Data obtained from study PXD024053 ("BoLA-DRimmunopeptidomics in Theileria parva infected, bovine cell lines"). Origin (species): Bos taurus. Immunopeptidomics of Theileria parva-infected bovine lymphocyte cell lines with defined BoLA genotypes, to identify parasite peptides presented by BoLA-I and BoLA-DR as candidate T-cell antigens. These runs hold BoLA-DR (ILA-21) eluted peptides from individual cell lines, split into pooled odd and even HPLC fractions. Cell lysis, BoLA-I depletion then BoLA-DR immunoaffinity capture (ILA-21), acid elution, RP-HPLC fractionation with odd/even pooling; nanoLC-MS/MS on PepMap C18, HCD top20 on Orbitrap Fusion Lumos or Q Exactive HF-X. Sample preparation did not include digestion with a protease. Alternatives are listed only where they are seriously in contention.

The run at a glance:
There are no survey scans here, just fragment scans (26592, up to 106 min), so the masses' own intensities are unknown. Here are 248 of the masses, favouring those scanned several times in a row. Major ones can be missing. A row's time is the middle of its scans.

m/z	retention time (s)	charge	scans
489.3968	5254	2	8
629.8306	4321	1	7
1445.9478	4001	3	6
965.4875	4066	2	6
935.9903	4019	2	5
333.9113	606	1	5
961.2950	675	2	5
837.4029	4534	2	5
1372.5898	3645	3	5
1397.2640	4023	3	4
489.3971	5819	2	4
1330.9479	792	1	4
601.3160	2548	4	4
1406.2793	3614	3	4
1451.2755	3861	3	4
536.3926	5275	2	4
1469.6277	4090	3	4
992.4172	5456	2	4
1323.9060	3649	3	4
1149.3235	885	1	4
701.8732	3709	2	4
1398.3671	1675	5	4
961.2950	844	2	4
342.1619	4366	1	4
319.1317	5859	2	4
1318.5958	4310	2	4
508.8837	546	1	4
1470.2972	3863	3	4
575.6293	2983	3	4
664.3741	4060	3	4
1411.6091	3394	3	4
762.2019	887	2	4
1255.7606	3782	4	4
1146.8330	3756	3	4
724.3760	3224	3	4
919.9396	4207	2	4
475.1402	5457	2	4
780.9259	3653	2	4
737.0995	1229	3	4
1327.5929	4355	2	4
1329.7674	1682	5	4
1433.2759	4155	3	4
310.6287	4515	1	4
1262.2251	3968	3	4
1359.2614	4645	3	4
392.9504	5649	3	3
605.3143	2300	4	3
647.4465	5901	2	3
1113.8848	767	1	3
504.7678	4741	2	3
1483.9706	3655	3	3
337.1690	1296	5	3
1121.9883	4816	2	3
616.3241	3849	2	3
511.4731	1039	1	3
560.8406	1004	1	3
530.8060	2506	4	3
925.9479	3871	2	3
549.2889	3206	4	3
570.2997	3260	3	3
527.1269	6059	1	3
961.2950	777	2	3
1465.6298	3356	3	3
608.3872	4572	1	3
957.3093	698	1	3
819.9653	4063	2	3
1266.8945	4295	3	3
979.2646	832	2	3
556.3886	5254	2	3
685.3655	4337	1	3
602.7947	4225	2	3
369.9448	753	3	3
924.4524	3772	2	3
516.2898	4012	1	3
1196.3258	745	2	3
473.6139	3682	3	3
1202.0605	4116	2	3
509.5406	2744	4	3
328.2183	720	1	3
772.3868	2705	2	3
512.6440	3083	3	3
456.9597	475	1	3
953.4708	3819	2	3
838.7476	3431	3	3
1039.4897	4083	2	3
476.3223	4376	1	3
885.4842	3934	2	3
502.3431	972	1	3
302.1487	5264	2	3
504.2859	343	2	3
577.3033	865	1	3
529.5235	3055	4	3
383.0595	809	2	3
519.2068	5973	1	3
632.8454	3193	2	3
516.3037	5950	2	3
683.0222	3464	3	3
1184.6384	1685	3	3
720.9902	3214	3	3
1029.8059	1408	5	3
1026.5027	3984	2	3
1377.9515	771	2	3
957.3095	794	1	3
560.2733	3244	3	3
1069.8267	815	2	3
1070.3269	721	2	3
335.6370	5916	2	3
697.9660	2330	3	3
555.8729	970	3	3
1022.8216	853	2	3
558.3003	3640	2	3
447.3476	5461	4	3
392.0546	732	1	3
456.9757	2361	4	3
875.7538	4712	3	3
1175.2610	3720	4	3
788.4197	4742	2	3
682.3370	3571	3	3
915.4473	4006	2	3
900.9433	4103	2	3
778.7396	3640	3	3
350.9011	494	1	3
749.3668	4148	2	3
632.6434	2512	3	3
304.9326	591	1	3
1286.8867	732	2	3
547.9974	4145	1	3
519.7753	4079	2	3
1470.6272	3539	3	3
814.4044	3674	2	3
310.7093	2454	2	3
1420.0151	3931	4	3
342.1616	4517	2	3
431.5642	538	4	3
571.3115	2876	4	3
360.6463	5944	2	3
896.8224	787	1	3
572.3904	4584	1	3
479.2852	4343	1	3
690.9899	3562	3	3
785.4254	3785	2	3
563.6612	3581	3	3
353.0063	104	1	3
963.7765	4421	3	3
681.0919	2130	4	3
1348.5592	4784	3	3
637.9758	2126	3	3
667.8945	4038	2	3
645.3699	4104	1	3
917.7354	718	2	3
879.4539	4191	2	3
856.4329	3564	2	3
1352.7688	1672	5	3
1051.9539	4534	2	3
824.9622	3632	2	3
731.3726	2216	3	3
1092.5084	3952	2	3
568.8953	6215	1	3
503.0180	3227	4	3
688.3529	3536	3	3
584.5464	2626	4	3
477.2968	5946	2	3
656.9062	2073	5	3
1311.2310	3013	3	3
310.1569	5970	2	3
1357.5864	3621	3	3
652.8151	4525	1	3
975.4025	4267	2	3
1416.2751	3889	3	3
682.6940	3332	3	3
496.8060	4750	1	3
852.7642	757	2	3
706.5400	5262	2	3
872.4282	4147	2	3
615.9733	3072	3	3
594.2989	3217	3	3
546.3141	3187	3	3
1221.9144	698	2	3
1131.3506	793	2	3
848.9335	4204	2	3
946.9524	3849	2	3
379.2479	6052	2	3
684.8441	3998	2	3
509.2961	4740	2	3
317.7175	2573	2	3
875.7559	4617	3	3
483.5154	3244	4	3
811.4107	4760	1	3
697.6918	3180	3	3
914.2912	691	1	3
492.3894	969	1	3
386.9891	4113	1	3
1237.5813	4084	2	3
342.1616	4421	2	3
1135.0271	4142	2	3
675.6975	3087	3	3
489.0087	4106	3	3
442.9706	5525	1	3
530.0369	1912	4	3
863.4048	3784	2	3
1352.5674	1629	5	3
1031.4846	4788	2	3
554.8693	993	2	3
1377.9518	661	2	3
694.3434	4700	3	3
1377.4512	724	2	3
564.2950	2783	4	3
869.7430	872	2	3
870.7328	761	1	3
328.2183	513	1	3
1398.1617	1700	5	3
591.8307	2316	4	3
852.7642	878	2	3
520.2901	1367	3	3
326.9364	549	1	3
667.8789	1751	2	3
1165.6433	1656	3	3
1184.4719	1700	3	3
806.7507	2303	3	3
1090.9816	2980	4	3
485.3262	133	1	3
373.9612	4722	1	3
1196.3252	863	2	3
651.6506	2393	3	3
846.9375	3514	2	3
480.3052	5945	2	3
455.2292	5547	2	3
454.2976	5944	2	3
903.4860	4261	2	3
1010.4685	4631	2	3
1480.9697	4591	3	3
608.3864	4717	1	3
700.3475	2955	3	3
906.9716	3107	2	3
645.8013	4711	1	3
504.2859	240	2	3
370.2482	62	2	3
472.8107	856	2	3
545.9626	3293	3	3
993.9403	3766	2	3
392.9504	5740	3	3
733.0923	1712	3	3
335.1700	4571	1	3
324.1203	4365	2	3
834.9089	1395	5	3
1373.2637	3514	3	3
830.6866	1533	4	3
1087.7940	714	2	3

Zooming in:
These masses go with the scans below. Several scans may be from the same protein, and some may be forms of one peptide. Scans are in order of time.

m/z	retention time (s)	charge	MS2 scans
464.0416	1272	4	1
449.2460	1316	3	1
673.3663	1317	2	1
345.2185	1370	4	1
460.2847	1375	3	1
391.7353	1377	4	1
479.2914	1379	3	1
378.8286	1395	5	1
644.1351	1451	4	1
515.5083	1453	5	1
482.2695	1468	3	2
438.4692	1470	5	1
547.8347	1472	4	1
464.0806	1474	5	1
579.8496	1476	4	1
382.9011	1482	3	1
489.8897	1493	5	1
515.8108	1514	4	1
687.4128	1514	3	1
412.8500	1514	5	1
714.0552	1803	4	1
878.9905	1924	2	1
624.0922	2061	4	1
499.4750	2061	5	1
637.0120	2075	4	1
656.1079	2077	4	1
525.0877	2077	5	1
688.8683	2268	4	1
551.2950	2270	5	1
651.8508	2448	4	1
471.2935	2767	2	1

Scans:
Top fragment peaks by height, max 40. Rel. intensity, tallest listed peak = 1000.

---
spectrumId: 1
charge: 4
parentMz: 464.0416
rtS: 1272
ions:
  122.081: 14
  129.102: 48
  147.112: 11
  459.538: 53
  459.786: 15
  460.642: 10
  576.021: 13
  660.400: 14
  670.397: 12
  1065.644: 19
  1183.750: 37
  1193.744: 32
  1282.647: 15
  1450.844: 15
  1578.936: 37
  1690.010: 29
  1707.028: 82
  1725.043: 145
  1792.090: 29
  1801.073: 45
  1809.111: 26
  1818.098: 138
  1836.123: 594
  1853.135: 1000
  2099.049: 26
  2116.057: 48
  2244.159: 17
Suggested sequence: KVRGQTPKVAKQEKKK
Conf.: high
Marked peaks: y1 (147.11), y5 (660.40), y10 (1183.75), y15 (1725.04), b6 (670.40), b10 (1065.64), b11 (1193.74), b13 (1450.84), b14 (1578.94), b15 (1707.03), y1-H2O (129.10), b15-NH3 (1690.01), prec-H2O++++ (459.54), prec-NH3++++ (459.79), prec (1853.14)

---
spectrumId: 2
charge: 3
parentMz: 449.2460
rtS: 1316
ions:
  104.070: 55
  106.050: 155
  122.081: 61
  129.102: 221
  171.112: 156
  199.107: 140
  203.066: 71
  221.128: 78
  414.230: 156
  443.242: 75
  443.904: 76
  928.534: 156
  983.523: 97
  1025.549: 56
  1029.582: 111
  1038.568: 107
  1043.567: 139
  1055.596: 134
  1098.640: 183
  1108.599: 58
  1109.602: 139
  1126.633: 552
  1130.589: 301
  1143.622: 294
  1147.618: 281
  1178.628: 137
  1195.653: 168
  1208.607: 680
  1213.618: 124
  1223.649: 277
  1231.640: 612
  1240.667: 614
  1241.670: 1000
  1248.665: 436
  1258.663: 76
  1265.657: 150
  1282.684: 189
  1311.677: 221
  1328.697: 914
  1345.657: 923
Suggested sequence: PTFGKKKGPNANS
Conf.: high
Marked peaks: y1 (106.05), y11 (1147.62), y12 (1248.67), b2 (199.11), b10 (1055.60), b11 (1126.63), b12 (1240.67), y2-NH3 (203.07), y10-NH3 (983.52), y11-NH3 (1130.59), y12-NH3 (1231.64), b10-NH3 (1038.57), b11-NH3 (1109.60), b12-NH3 (1223.65), a2 (171.11), a11 (1098.64), prec-H2O+++ (443.24)

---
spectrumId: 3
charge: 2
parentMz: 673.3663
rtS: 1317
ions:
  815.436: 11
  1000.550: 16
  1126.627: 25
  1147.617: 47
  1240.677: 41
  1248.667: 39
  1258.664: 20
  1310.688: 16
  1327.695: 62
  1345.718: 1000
Same neutral mass as scan 2, at another charge and at about the same time. Recurring here: that scan's b11, b12, y11 and y12.
Suggested sequence: PTFGKKKGPNANS
Conf.: high
Marked peaks: y8 (815.44), y10 (1000.55), y11 (1147.62), y12 (1248.67), b11 (1126.63), b12 (1240.68), prec (1345.72)

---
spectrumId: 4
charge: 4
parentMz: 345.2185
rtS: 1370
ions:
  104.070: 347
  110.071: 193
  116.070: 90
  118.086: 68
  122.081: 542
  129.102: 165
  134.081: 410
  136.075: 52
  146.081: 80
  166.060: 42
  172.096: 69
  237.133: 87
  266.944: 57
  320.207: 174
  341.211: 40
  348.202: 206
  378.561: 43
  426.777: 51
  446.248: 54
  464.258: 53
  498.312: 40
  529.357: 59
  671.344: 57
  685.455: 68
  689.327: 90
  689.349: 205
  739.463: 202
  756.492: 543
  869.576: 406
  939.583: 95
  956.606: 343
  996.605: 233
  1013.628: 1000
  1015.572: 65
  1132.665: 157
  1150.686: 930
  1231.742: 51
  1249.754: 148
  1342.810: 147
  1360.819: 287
Suggested sequence: KVHGSLARAGKVR-[Amidated]
Conf.: very high
Marked peaks: y5 (529.36), y6 (685.46), y7 (756.49), y8 (869.58), y9 (956.61), y10 (1013.63), y11 (1150.69), y12 (1249.75), y7-NH3 (739.46), y8-NH3++ (426.78), y9-NH3 (939.58), y10-NH3 (996.61), y10-H2O++ (498.31), y12-H2O (1231.74), b3-NH3 (348.20), int(VH) (237.13), imm. H (110.07)

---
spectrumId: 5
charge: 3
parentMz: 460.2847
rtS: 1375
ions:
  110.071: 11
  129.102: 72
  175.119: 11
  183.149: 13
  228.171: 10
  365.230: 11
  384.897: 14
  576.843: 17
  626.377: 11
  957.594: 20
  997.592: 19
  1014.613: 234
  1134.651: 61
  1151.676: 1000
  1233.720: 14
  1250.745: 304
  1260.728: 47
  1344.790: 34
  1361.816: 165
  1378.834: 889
Against scan 4, the neutral mass is about 0.99 Da heavier. Moved by the same mass: that scan's y9 to 957.59, y10 to 1014.61, y11 to 1151.68, y12 to 1250.75.
Suggested sequence: KVHGSLARAGKVR
Conf.: high
Marked peaks: y1 (175.12), y9 (957.59), y10 (1014.61), y11 (1151.68), y12 (1250.75), b2 (228.17), b3 (365.23), y10-NH3 (997.59), y11-NH3 (1134.65), y12-NH3 (1233.72), prec (1378.83), imm. H (110.07)

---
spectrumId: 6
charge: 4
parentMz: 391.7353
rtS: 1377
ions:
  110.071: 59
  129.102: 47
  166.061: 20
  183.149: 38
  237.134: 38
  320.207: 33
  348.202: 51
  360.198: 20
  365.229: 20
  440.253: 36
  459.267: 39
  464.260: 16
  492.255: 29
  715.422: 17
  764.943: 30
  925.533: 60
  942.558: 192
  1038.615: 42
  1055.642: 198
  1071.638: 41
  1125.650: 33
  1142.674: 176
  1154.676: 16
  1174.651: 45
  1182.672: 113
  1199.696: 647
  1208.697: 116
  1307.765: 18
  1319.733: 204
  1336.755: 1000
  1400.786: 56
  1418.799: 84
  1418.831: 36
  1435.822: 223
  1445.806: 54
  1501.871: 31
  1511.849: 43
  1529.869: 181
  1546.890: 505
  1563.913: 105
Compared with scan 5, the neutral mass is about 185.08 Da heavier. The peaks in common include scan 5's b3. Shifted by that mass: scan 5's y1 to 360.20 (y3 here), y9 to 1142.67 (y11 here), y10 to 1199.70 (y12 here), y11 to 1336.76 (y13 here), y12 to 1435.82 (y14 here).
Suggested sequence: KVHGSLARAGKVRGQ
Conf.: very high
Marked peaks: y3 (360.20), y4 (459.27), y7 (715.42), y9 (942.56), y10 (1055.64), y11 (1142.67), y12 (1199.70), y13 (1336.76), y14 (1435.82), b3 (365.23), y9-NH3 (925.53), y10-NH3 (1038.62), y11-NH3 (1125.65), y12-NH3 (1182.67), y13-NH3 (1319.73), y14-NH3 (1418.80), b3-NH3 (348.20), b5-NH3 (492.26), prec (1563.91), int(VH) (237.13), imm. H (110.07)

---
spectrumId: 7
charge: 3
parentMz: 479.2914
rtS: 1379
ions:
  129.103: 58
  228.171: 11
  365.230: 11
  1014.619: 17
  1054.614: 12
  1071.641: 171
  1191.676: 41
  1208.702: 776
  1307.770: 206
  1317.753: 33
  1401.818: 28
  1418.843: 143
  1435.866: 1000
Relative to scan 5, this peptide measures about 57.02 Da heavier. The peaks in common include scan 5's b2 and b3. Shifted by that mass: that scan's y9 to 1014.62 (y10 here), y10 to 1071.64 (y11 here), y11 to 1208.70 (y12 here), y12 to 1307.77 (y13 here).
Suggested sequence: KVHGSLARAGKVRG
Conf.: high
Marked peaks: y10 (1014.62), y11 (1071.64), y12 (1208.70), y13 (1307.77), b2 (228.17), b3 (365.23), y11-NH3 (1054.61), y12-NH3 (1191.68), prec (1435.87)

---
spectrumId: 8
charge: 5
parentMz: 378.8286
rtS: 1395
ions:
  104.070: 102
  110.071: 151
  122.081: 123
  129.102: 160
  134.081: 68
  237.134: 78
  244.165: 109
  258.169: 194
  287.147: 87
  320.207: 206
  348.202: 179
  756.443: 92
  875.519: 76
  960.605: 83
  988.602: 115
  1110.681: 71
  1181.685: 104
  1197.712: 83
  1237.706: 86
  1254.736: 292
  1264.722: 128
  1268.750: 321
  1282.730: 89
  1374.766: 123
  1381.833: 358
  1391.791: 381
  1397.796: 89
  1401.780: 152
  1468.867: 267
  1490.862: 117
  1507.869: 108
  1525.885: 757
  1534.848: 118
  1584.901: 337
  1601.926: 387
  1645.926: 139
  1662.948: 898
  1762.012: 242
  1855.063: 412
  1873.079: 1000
Relative to scan 6, this peptide measures about 326.19 Da heavier. Moved by the same mass: scan 6's y9 to 1268.75 (y12 here), y10 to 1381.83 (y13 here), y11 to 1468.87 (y14 here), y12 to 1525.89 (y15 here), y13 to 1662.95 (y16 here).
Suggested sequence: KVHGSLARAGKVRGQTPK
Conf.: high
Marked peaks: y2 (244.17), y11 (1197.71), y12 (1268.75), y13 (1381.83), y14 (1468.87), y15 (1525.89), y16 (1662.95), y17 (1762.01), y1-H2O (129.10), y15-H2O (1507.87), y16-NH3 (1645.93), b3-NH3 (348.20), int(VH) (237.13), imm. H (110.07)

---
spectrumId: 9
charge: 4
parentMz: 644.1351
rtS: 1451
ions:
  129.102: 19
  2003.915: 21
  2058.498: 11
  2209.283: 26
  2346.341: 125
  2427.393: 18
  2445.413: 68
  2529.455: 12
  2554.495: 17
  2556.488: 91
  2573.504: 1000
Compared with scan 8, the neutral mass is about 683.40 Da heavier. Shifted by that mass: scan 8's y15 to 2209.28 (y21 here), y16 to 2346.34 (y22 here), y17 to 2445.41 (y23 here).
Suggested sequence: KVHGSLARAGKVRGQTPKVAKQEK
Conf.: low
Marked peaks: y21 (2209.28), y22 (2346.34), y23 (2445.41), b23 (2427.39), y1-H2O (129.10), prec (2573.50)

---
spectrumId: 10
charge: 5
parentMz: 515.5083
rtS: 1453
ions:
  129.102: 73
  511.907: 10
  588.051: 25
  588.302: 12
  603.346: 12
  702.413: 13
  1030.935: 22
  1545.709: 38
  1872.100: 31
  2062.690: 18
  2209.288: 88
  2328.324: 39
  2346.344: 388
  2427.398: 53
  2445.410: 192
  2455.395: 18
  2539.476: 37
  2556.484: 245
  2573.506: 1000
Against scan 8, the neutral mass is about 683.40 Da heavier. Moved by the same mass: scan 8's y15 to 2209.29 (y21 here), y16 to 2346.34 (y22 here), y17 to 2445.41 (y23 here).
Suggested sequence: KVHGSLARAGKVRGQTPKVAKQEK
Conf.: high
Marked peaks: y5 (603.35), y6 (702.41), y21 (2209.29), y22 (2346.34), y23 (2445.41), b18 (1872.10), b23 (2427.40), y1-H2O (129.10), y22-H2O (2328.32), prec-H2O^5 (511.91), prec (2573.51)

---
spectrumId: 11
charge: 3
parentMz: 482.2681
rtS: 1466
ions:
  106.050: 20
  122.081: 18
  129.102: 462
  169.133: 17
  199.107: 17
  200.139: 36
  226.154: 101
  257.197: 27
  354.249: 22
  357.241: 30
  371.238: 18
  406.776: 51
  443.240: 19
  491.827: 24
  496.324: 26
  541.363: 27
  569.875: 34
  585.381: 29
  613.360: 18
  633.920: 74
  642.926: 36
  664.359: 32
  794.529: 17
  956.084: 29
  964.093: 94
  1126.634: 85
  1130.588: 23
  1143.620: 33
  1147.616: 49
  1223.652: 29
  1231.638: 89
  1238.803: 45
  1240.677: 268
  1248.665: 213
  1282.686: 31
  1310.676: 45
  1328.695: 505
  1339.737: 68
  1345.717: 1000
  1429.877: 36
Compared with scan 3, the neutral mass is about 99.06 Da heavier. The peaks in common include that scan's y11 and y12. Moved by the same mass: scan 3's b12 to 1339.74 (b13 here).
Suggested sequence: VPTFGKKKGPNANS
Conf.: low
Marked peaks: y1 (106.05), y11 (1147.62), y12 (1248.67), y13 (1345.72), b12++ (613.36), b13 (1339.74), y11-NH3 (1130.59), y12-NH3 (1231.64), y13-NH3 (1328.70), y13-H2O++ (664.36), a2 (169.13), int(PT) (199.11), int(KK) (257.20)

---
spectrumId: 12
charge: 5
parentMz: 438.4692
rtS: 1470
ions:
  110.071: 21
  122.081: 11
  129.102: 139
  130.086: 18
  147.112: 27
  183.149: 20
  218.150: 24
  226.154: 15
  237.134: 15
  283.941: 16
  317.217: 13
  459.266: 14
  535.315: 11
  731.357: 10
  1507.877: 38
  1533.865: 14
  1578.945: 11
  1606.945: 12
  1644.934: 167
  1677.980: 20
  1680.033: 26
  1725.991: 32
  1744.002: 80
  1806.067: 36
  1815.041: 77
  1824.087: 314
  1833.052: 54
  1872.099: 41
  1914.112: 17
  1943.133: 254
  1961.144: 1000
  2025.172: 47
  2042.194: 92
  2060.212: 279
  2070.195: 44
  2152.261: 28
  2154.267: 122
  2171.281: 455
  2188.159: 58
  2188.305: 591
Relative to scan 8, this peptide measures about 298.20 Da heavier. Moved by the same mass: scan 8's y13 to 1680.03 (y16 here), y15 to 1824.09 (y18 here), y16 to 1961.14 (y19 here), y17 to 2060.21 (y20 here).
Suggested sequence: KVHGSLARAGKVRGQTPKVAK
Conf.: high
Marked peaks: y1 (147.11), y2 (218.15), y3 (317.22), y16 (1680.03), y18 (1824.09), y19 (1961.14), y20 (2060.21), b17 (1744.00), b18 (1872.10), b20 (2042.19), y1-H2O (129.10), y1-NH3 (130.09), y18-H2O (1806.07), y19-H2O (1943.13), b17-H2O (1725.99), b20-NH3 (2025.17), prec (2188.31), int(PK) (226.15), int(VH) (237.13), imm. H (110.07)

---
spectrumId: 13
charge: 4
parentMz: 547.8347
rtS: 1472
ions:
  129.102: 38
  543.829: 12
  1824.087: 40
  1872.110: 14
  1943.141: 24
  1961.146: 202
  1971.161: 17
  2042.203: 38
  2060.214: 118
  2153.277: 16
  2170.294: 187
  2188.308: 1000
The same neutral mass as scan 12, at another charge and at about the same time. Shared peaks include scan 12's b18, b20, y18, y19 and y20.
Suggested sequence: KVHGSLARAGKVRGQTPKVAK
Conf.: high
Marked peaks: y18 (1824.09), y19 (1961.15), y20 (2060.21), b18 (1872.11), b19 (1971.16), b20 (2042.20), y1-H2O (129.10), y19-H2O (1943.14), prec (2188.31)

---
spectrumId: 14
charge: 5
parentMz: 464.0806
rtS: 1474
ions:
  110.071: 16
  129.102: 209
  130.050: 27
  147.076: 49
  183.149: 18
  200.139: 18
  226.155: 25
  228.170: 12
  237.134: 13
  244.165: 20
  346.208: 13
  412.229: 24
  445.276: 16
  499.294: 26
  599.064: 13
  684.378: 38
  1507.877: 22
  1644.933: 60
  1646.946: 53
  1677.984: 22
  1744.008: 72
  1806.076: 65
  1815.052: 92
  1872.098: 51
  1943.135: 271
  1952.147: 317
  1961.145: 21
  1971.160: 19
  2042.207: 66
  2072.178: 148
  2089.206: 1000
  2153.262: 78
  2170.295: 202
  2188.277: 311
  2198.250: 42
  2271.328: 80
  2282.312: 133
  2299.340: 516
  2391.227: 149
Compared with scan 13, this peptide measures about 128.06 Da heavier. Recurring here: that scan's b18, b19 and b20. Shifted by that mass: scan 13's y18 to 1952.15 (y19 here), y19 to 2089.21 (y20 here), y20 to 2188.28 (y21 here).
Suggested sequence: KVHGSLARAGKVRGQTPKVAKQ
Conf.: high
Marked peaks: y1 (147.08), y3 (346.21), y4 (445.28), y19 (1952.15), y20 (2089.21), y21 (2188.28), b2 (228.17), b16 (1646.95), b17 (1744.01), b18 (1872.10), b19 (1971.16), b20 (2042.21), b21 (2170.30), y1-NH3 (130.05), y16-NH3 (1677.98), y20-NH3 (2072.18), b21-NH3 (2153.26), int(AK) (200.14), int(PK) (226.16), int(VH) (237.13), imm. H (110.07)

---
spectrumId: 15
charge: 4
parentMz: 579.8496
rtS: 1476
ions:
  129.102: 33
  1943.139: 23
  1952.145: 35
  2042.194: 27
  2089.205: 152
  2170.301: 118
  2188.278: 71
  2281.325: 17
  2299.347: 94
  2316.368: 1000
The same neutral mass as scan 14, at another charge and at about the same time. The peaks in common include that scan's b20, b21, y19, y20 and y21.
Suggested sequence: KVHGSLARAGKVRGQTPKVAKQ
Conf.: low
Marked peaks: y19 (1952.15), y20 (2089.21), y21 (2188.28), b20 (2042.19), b21 (2170.30), prec (2316.37)

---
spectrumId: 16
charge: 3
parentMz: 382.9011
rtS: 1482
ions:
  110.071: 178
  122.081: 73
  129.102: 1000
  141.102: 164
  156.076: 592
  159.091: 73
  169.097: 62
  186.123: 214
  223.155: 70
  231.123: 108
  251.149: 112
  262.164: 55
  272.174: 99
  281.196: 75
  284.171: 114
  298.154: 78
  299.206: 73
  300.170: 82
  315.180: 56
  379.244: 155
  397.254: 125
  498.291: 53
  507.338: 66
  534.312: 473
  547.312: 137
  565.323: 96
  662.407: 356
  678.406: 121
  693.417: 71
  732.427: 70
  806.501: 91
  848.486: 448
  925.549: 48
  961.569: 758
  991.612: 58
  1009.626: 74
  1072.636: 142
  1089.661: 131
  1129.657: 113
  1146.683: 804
Suggested sequence: GKLWKHIKH
Conf.: very high
Marked peaks: y1 (156.08), y2 (284.17), y3 (397.25), y4 (534.31), y5 (662.41), y6 (848.49), y7 (961.57), y8 (1089.66), b2 (186.12), b3 (299.21), b8 (991.61), y3-H2O (379.24), y8-NH3 (1072.64), b2-NH3 (169.10), b3-H2O (281.20), b3-H2O++ (141.10), b6-H2O (732.43), prec (1146.68), int(HI-CO) (223.16), int(HI) (251.15), int(LW-CO) (272.17), int(LW) (300.17), int(WK) (315.18), int(KHIK) (507.34), int(LWKH) (565.32), imm. H (110.07), imm. W (159.09)

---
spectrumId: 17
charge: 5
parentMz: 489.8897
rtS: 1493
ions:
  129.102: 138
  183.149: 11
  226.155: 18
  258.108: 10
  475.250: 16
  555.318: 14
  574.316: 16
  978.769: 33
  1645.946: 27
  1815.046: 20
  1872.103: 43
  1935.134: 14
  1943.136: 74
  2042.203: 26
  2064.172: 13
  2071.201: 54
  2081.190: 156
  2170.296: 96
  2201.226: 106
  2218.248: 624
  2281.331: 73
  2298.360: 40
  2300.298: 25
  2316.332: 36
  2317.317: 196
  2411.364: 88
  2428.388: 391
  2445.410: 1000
Against scan 10, the neutral mass is about 128.09 Da lighter. Shared peaks include that scan's b18. Moved by the same mass: scan 10's y5 to 475.25 (y4 here), y6 to 574.32 (y5 here), y21 to 2081.19 (y20 here), y22 to 2218.25 (y21 here), y23 to 2317.32 (y22 here).
Suggested sequence: KVHGSLARAGKVRGQTPKVAKQE
Conf.: high
Marked peaks: y4 (475.25), y5 (574.32), y20 (2081.19), y21 (2218.25), y22 (2317.32), b18 (1872.10), b20 (2042.20), b21 (2170.30), b22 (2298.36), y2-H2O (258.11), y20-NH3 (2064.17), y21-NH3 (2201.23), y22-NH3 (2300.30), b22-NH3 (2281.33), prec (2445.41), int(PK) (226.16)

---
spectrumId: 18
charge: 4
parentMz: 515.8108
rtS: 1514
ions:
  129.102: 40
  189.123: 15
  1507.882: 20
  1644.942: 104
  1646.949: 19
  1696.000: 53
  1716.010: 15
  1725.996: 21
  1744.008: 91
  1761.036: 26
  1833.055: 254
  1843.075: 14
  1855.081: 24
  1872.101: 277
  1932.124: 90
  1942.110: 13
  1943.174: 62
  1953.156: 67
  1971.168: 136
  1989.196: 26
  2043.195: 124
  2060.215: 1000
Relative to scan 12, this peptide measures about 128.10 Da lighter. The peaks in common include that scan's b17 and b18. Shifted by that mass: scan 12's y3 to 189.12 (y2 here), y18 to 1696.00 (y17 here), y19 to 1833.06 (y18 here), y20 to 1932.12 (y19 here).
Suggested sequence: KVHGSLARAGKVRGQTPKVA
Conf.: high
Marked peaks: y2 (189.12), y17 (1696.00), y18 (1833.06), y19 (1932.12), b16 (1646.95), b17 (1744.01), b18 (1872.10), b19 (1971.17), b17-H2O (1726.00), b18-NH3 (1855.08), b19-H2O (1953.16), a17 (1716.01), a19 (1943.17), prec (2060.22)

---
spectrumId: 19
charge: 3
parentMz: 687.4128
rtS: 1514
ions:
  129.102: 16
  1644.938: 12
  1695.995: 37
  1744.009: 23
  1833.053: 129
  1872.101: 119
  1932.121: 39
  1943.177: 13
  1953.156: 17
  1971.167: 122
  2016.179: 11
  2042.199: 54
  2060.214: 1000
The same neutral mass as scan 18, in a different charge state and at about the same time. Recurring here: scan 18's b17, b18, b19, y17, y18 and y19.
Suggested sequence: KVHGSLARAGKVRGQTPKVA
Conf.: high
Marked peaks: y17 (1696.00), y18 (1833.05), y19 (1932.12), b17 (1744.01), b18 (1872.10), b19 (1971.17), b19-H2O (1953.16), a19 (1943.18), prec (2060.21)

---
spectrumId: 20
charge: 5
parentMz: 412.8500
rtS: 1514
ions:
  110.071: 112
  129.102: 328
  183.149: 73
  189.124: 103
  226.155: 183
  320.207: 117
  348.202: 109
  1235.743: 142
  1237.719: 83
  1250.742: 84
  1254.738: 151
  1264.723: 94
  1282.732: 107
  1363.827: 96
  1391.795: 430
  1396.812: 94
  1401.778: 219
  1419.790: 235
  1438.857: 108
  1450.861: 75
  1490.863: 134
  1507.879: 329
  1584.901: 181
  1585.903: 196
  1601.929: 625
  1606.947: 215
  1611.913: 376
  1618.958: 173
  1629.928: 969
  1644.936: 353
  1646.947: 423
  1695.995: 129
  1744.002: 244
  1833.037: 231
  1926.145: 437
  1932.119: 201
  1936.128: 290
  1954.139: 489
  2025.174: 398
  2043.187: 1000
Same neutral mass as scan 18, in a different charge state and at about the same time. The peaks in common include scan 18's b16, b17, y2, y17, y18 and y19.
Suggested sequence: KVHGSLARAGKVRGQTPKVA
Conf.: high
Marked peaks: y2 (189.12), y14 (1438.86), y17 (1696.00), y18 (1833.04), y19 (1932.12), b16 (1646.95), b17 (1744.00), b3-NH3 (348.20), b16-NH3 (1629.93), b19-NH3 (1954.14), a16 (1618.96), imm. H (110.07)

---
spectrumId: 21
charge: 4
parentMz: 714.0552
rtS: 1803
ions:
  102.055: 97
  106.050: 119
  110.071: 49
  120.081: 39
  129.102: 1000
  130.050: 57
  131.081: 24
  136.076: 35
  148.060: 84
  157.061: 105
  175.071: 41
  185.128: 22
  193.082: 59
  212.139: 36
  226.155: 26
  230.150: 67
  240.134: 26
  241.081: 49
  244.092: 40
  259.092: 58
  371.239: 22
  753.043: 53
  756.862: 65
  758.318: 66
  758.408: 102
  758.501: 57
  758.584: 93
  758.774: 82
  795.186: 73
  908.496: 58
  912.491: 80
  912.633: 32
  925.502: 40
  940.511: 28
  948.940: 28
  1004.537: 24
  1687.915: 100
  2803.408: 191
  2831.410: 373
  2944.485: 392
Suggested sequence: unknown

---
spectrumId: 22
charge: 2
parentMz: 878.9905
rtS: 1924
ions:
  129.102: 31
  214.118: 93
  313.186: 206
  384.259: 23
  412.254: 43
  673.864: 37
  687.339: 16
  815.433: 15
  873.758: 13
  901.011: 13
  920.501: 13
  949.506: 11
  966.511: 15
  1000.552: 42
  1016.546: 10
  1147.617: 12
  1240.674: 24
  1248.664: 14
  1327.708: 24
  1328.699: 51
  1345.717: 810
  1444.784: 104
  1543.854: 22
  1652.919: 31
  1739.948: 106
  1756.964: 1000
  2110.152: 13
Compared with scan 3, this peptide measures about 411.25 Da heavier. Recurring here: scan 3's y8, y10, y11 and y12.
Suggested sequence: VNVVPTFGKKKGPNANS
Conf.: very high
Marked peaks: y7 (687.34), y8 (815.43), y10 (1000.55), y11 (1147.62), y12 (1248.66), y13 (1345.72), y14 (1444.78), y15 (1543.85), b2 (214.12), b3 (313.19), b4 (412.25), y13-H2O (1327.71), y13-NH3 (1328.70), a4 (384.26), prec (1756.96)

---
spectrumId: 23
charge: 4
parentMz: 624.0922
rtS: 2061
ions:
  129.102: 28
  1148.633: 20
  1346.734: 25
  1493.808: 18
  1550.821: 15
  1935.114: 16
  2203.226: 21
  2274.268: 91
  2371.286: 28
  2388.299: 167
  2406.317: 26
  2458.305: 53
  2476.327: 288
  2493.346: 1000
Against scan 2, the neutral mass is about 1147.62 Da heavier. Moved by the same mass: that scan's b2 to 1346.73 (b11 here), b10 to 2203.23 (b19 here), b11 to 2274.27 (b20 here), b12 to 2388.30 (b21 here).
Suggested sequence: YNRRFVNVVPTFGKKKGPNANS
Conf.: high
Marked peaks: b9 (1148.63), b11 (1346.73), b12 (1493.81), b13 (1550.82), b16 (1935.11), b19 (2203.23), b20 (2274.27), b21 (2388.30), b21-NH3 (2371.29), prec (2493.35)

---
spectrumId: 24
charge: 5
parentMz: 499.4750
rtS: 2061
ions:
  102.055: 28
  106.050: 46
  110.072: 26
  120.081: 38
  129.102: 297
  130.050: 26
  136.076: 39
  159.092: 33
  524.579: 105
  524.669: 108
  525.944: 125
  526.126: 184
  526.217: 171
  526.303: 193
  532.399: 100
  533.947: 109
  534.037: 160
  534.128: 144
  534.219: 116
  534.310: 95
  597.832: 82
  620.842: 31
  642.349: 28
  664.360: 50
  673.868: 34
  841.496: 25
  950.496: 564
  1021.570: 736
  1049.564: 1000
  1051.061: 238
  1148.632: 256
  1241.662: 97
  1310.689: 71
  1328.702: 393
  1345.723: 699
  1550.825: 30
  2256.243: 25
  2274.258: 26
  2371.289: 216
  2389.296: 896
Same neutral mass as scan 23, in a different charge state and at about the same time. Shared peaks include scan 23's b9, b13 and b20.
Suggested sequence: YNRRFVNVVPTFGKKKGPNANS
Conf.: high
Marked peaks: y1 (106.05), y13 (1345.72), b7 (950.50), b8 (1049.56), b9 (1148.63), b11++ (673.87), b13 (1550.83), b20 (2274.26), y13-H2O++ (664.36), y19-H2O++ (1021.57), b20-H2O (2256.24), b21-NH3 (2371.29), imm. F (120.08), imm. Y (136.08)

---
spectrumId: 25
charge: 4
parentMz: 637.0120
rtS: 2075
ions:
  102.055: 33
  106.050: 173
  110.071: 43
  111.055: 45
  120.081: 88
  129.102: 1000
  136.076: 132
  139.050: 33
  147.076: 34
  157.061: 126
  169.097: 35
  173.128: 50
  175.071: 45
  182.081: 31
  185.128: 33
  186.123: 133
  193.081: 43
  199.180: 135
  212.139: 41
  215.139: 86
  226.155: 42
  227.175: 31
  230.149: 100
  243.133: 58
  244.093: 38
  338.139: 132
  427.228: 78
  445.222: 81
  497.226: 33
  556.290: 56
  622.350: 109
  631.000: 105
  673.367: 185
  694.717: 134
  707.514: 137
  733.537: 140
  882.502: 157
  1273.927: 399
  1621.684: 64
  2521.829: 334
Suggested sequence: no peptide assigned

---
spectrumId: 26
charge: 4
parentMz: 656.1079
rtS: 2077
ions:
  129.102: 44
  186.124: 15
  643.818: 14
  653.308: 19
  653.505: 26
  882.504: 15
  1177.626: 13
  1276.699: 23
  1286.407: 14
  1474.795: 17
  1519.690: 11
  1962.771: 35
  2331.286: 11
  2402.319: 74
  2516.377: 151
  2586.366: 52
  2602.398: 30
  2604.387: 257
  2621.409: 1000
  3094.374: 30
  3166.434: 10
Relative to scan 23, the neutral mass is about 128.06 Da heavier. Shifted by that mass: that scan's b9 to 1276.70 (b10 here), b11 to 1474.80 (b12 here), b19 to 2331.29 (b20 here), b20 to 2402.32 (b21 here), b21 to 2516.38 (b22 here).
Suggested sequence: QYNRRFVNVVPTFGKKKGPNANS
Conf.: high
Marked peaks: b9 (1177.63), b10 (1276.70), b12 (1474.80), b20 (2331.29), b21 (2402.32), b22 (2516.38), prec (2621.41)

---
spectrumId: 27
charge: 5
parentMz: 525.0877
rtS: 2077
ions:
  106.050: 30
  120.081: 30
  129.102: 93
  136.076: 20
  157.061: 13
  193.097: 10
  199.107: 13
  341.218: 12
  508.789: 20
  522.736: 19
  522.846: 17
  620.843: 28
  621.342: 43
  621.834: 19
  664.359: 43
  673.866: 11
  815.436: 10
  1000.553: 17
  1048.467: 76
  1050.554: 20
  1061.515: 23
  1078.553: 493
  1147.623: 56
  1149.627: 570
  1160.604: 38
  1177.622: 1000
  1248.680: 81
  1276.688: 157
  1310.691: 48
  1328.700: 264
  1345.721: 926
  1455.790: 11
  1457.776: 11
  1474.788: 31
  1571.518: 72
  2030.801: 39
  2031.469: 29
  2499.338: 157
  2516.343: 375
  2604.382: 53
The same neutral mass as scan 26, in a different charge state and at about the same time. Recurring here: scan 26's b9, b10, b12 and b22.
Suggested sequence: QYNRRFVNVVPTFGKKKGPNANS
Conf.: high
Marked peaks: y1 (106.05), y8 (815.44), y10 (1000.55), y11 (1147.62), y13 (1345.72), b8 (1078.55), b9 (1177.62), b10 (1276.69), b12 (1474.79), b22 (2516.34), y13-NH3 (1328.70), y13-H2O++ (664.36), b9-NH3 (1160.60), b12-NH3 (1457.78), b22-NH3 (2499.34), a8 (1050.55), a9 (1149.63), int(PT) (199.11), imm. F (120.08), imm. Y (136.08)

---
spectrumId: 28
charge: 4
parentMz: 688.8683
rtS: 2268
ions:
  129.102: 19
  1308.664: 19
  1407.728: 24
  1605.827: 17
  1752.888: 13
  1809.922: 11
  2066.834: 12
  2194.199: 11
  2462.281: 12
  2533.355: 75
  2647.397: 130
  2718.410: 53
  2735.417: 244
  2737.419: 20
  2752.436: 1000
Compared with scan 26, the neutral mass is about 131.04 Da heavier. Shifted by that mass: scan 26's b9 to 1308.66 (b10 here), b10 to 1407.73 (b11 here), b12 to 1605.83 (b13 here), b21 to 2533.36 (b22 here), b22 to 2647.40 (b23 here).
Suggested sequence: MQYNRRFVNVVPTFGKKKGPNANS
Conf.: high
Marked peaks: b10 (1308.66), b11 (1407.73), b13 (1605.83), b14 (1752.89), b15 (1809.92), b18 (2194.20), b22 (2533.36), b23 (2647.40), prec (2752.44)

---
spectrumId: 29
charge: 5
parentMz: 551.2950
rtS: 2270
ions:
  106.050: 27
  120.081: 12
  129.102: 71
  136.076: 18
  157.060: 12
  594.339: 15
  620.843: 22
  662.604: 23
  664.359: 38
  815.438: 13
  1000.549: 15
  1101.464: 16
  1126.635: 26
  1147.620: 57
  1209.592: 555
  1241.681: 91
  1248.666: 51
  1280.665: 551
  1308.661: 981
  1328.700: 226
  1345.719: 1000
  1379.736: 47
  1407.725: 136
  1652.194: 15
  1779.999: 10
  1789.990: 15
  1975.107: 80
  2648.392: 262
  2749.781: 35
Against scan 27, the neutral mass is about 131.04 Da heavier. Shared peaks include that scan's y1, y8, y10, y11 and y13. Shifted by that mass: that scan's b8 to 1209.59 (b9 here), b9 to 1308.66 (b10 here), b10 to 1407.73 (b11 here).
Suggested sequence: MQYNRRFVNVVPTFGKKKGPNANS
Conf.: high
Marked peaks: y1 (106.05), y8 (815.44), y10 (1000.55), y11 (1147.62), y12 (1248.67), y13 (1345.72), b9 (1209.59), b10 (1308.66), b11 (1407.73), y13-NH3 (1328.70), y13-H2O++ (664.36), a10 (1280.67), a11 (1379.74), imm. F (120.08), imm. Y (136.08)

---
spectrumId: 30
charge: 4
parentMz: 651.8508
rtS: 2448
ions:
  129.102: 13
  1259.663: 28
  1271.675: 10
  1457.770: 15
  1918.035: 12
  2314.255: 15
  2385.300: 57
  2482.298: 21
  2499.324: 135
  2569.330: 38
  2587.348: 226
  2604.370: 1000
Compared with scan 27, this peptide measures about 17.03 Da lighter. Shifted by that mass: that scan's b10 to 1259.66, b12 to 1457.77, b22 to 2499.32.
Suggested sequence: [Gln->pyro-Glu]-QYNRRFVNVVPTFGKKKGPNANS
Conf.: high
Marked peaks: b10 (1259.66), b12 (1457.77), b16 (1918.04), b20 (2314.26), b21 (2385.30), b22 (2499.32), b22-NH3 (2482.30), prec (2604.37)

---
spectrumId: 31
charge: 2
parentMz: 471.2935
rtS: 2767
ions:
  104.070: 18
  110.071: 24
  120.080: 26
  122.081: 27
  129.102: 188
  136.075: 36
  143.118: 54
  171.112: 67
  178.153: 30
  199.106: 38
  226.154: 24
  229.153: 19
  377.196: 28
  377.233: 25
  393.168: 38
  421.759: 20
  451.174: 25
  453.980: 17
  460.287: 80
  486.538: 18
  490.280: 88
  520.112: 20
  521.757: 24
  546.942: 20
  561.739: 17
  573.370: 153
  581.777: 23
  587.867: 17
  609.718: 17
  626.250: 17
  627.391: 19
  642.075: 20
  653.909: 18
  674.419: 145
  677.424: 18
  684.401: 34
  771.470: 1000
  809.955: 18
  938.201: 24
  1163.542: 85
Suggested sequence: VAPTLTARL
Conf.: high
Marked peaks: y4 (460.29), y5 (573.37), y6 (674.42), y7 (771.47), y8++ (421.76), b2 (171.11), y7-H2O++ (377.23), a2 (143.12), int(PT) (199.11)

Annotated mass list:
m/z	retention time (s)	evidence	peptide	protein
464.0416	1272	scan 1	KVRGQTPKVAKQEKKK	FAU
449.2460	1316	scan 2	PTFGKKKGPNANS	FAU
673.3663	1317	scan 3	PTFGKKKGPNANS	FAU
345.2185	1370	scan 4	KVHGSLARAGKVR-[Amidated]	FAU
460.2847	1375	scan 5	KVHGSLARAGKVR	FAU
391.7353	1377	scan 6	KVHGSLARAGKVRGQ	FAU
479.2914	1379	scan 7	KVHGSLARAGKVRG	FAU
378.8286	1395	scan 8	KVHGSLARAGKVRGQTPK	FAU
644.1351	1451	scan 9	KVHGSLARAGKVRGQTPKVAKQEK (uncertain)	FAU, if the peptide is right
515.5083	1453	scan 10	KVHGSLARAGKVRGQTPKVAKQEK	FAU
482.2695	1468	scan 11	VPTFGKKKGPNANS (uncertain)	FAU, if the peptide is right
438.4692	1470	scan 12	KVHGSLARAGKVRGQTPKVAK	FAU
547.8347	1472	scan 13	KVHGSLARAGKVRGQTPKVAK	FAU
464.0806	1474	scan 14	KVHGSLARAGKVRGQTPKVAKQ	FAU
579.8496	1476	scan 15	KVHGSLARAGKVRGQTPKVAKQ (uncertain)	FAU, if the peptide is right
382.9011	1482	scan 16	GKLWKHIKH	UQCR10
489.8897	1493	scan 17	KVHGSLARAGKVRGQTPKVAKQE	FAU
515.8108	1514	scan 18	KVHGSLARAGKVRGQTPKVA	FAU
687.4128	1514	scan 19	KVHGSLARAGKVRGQTPKVA	FAU
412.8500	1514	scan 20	KVHGSLARAGKVRGQTPKVA	FAU
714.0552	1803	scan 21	unknown	-
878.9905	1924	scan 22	VNVVPTFGKKKGPNANS	FAU
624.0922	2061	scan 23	YNRRFVNVVPTFGKKKGPNANS	FAU
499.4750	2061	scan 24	YNRRFVNVVPTFGKKKGPNANS	FAU
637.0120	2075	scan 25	unknown	-
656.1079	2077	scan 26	QYNRRFVNVVPTFGKKKGPNANS	FAU
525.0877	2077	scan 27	QYNRRFVNVVPTFGKKKGPNANS	FAU
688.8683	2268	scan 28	MQYNRRFVNVVPTFGKKKGPNANS	FAU
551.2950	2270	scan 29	MQYNRRFVNVVPTFGKKKGPNANS	FAU
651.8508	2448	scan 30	[Gln->pyro-Glu]-QYNRRFVNVVPTFGKKKGPNANS	FAU
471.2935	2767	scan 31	VAPTLTARL	UQCR10

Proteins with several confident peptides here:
- Scans 1, 2, 3, 4, 5, 6, 7, 8, 10, 12, 13, 14, 17, 18, 19, 20, 22, 23, 24, 26, 27, 28, 29 and 30: 15 peptides of Small ribosomal subunit protein eS30 (FAU, P62866). These scans cover residues 1-26 and 36-59 of its 59 residues. Scans 9, 11 and 15 may belong here too.
- Scans 16 and 31: 2 peptides of Cytochrome b-c1 complex subunit 9 (UQCR10, P00130). These scans cover residues 2-10 and 50-58 of its 64 residues.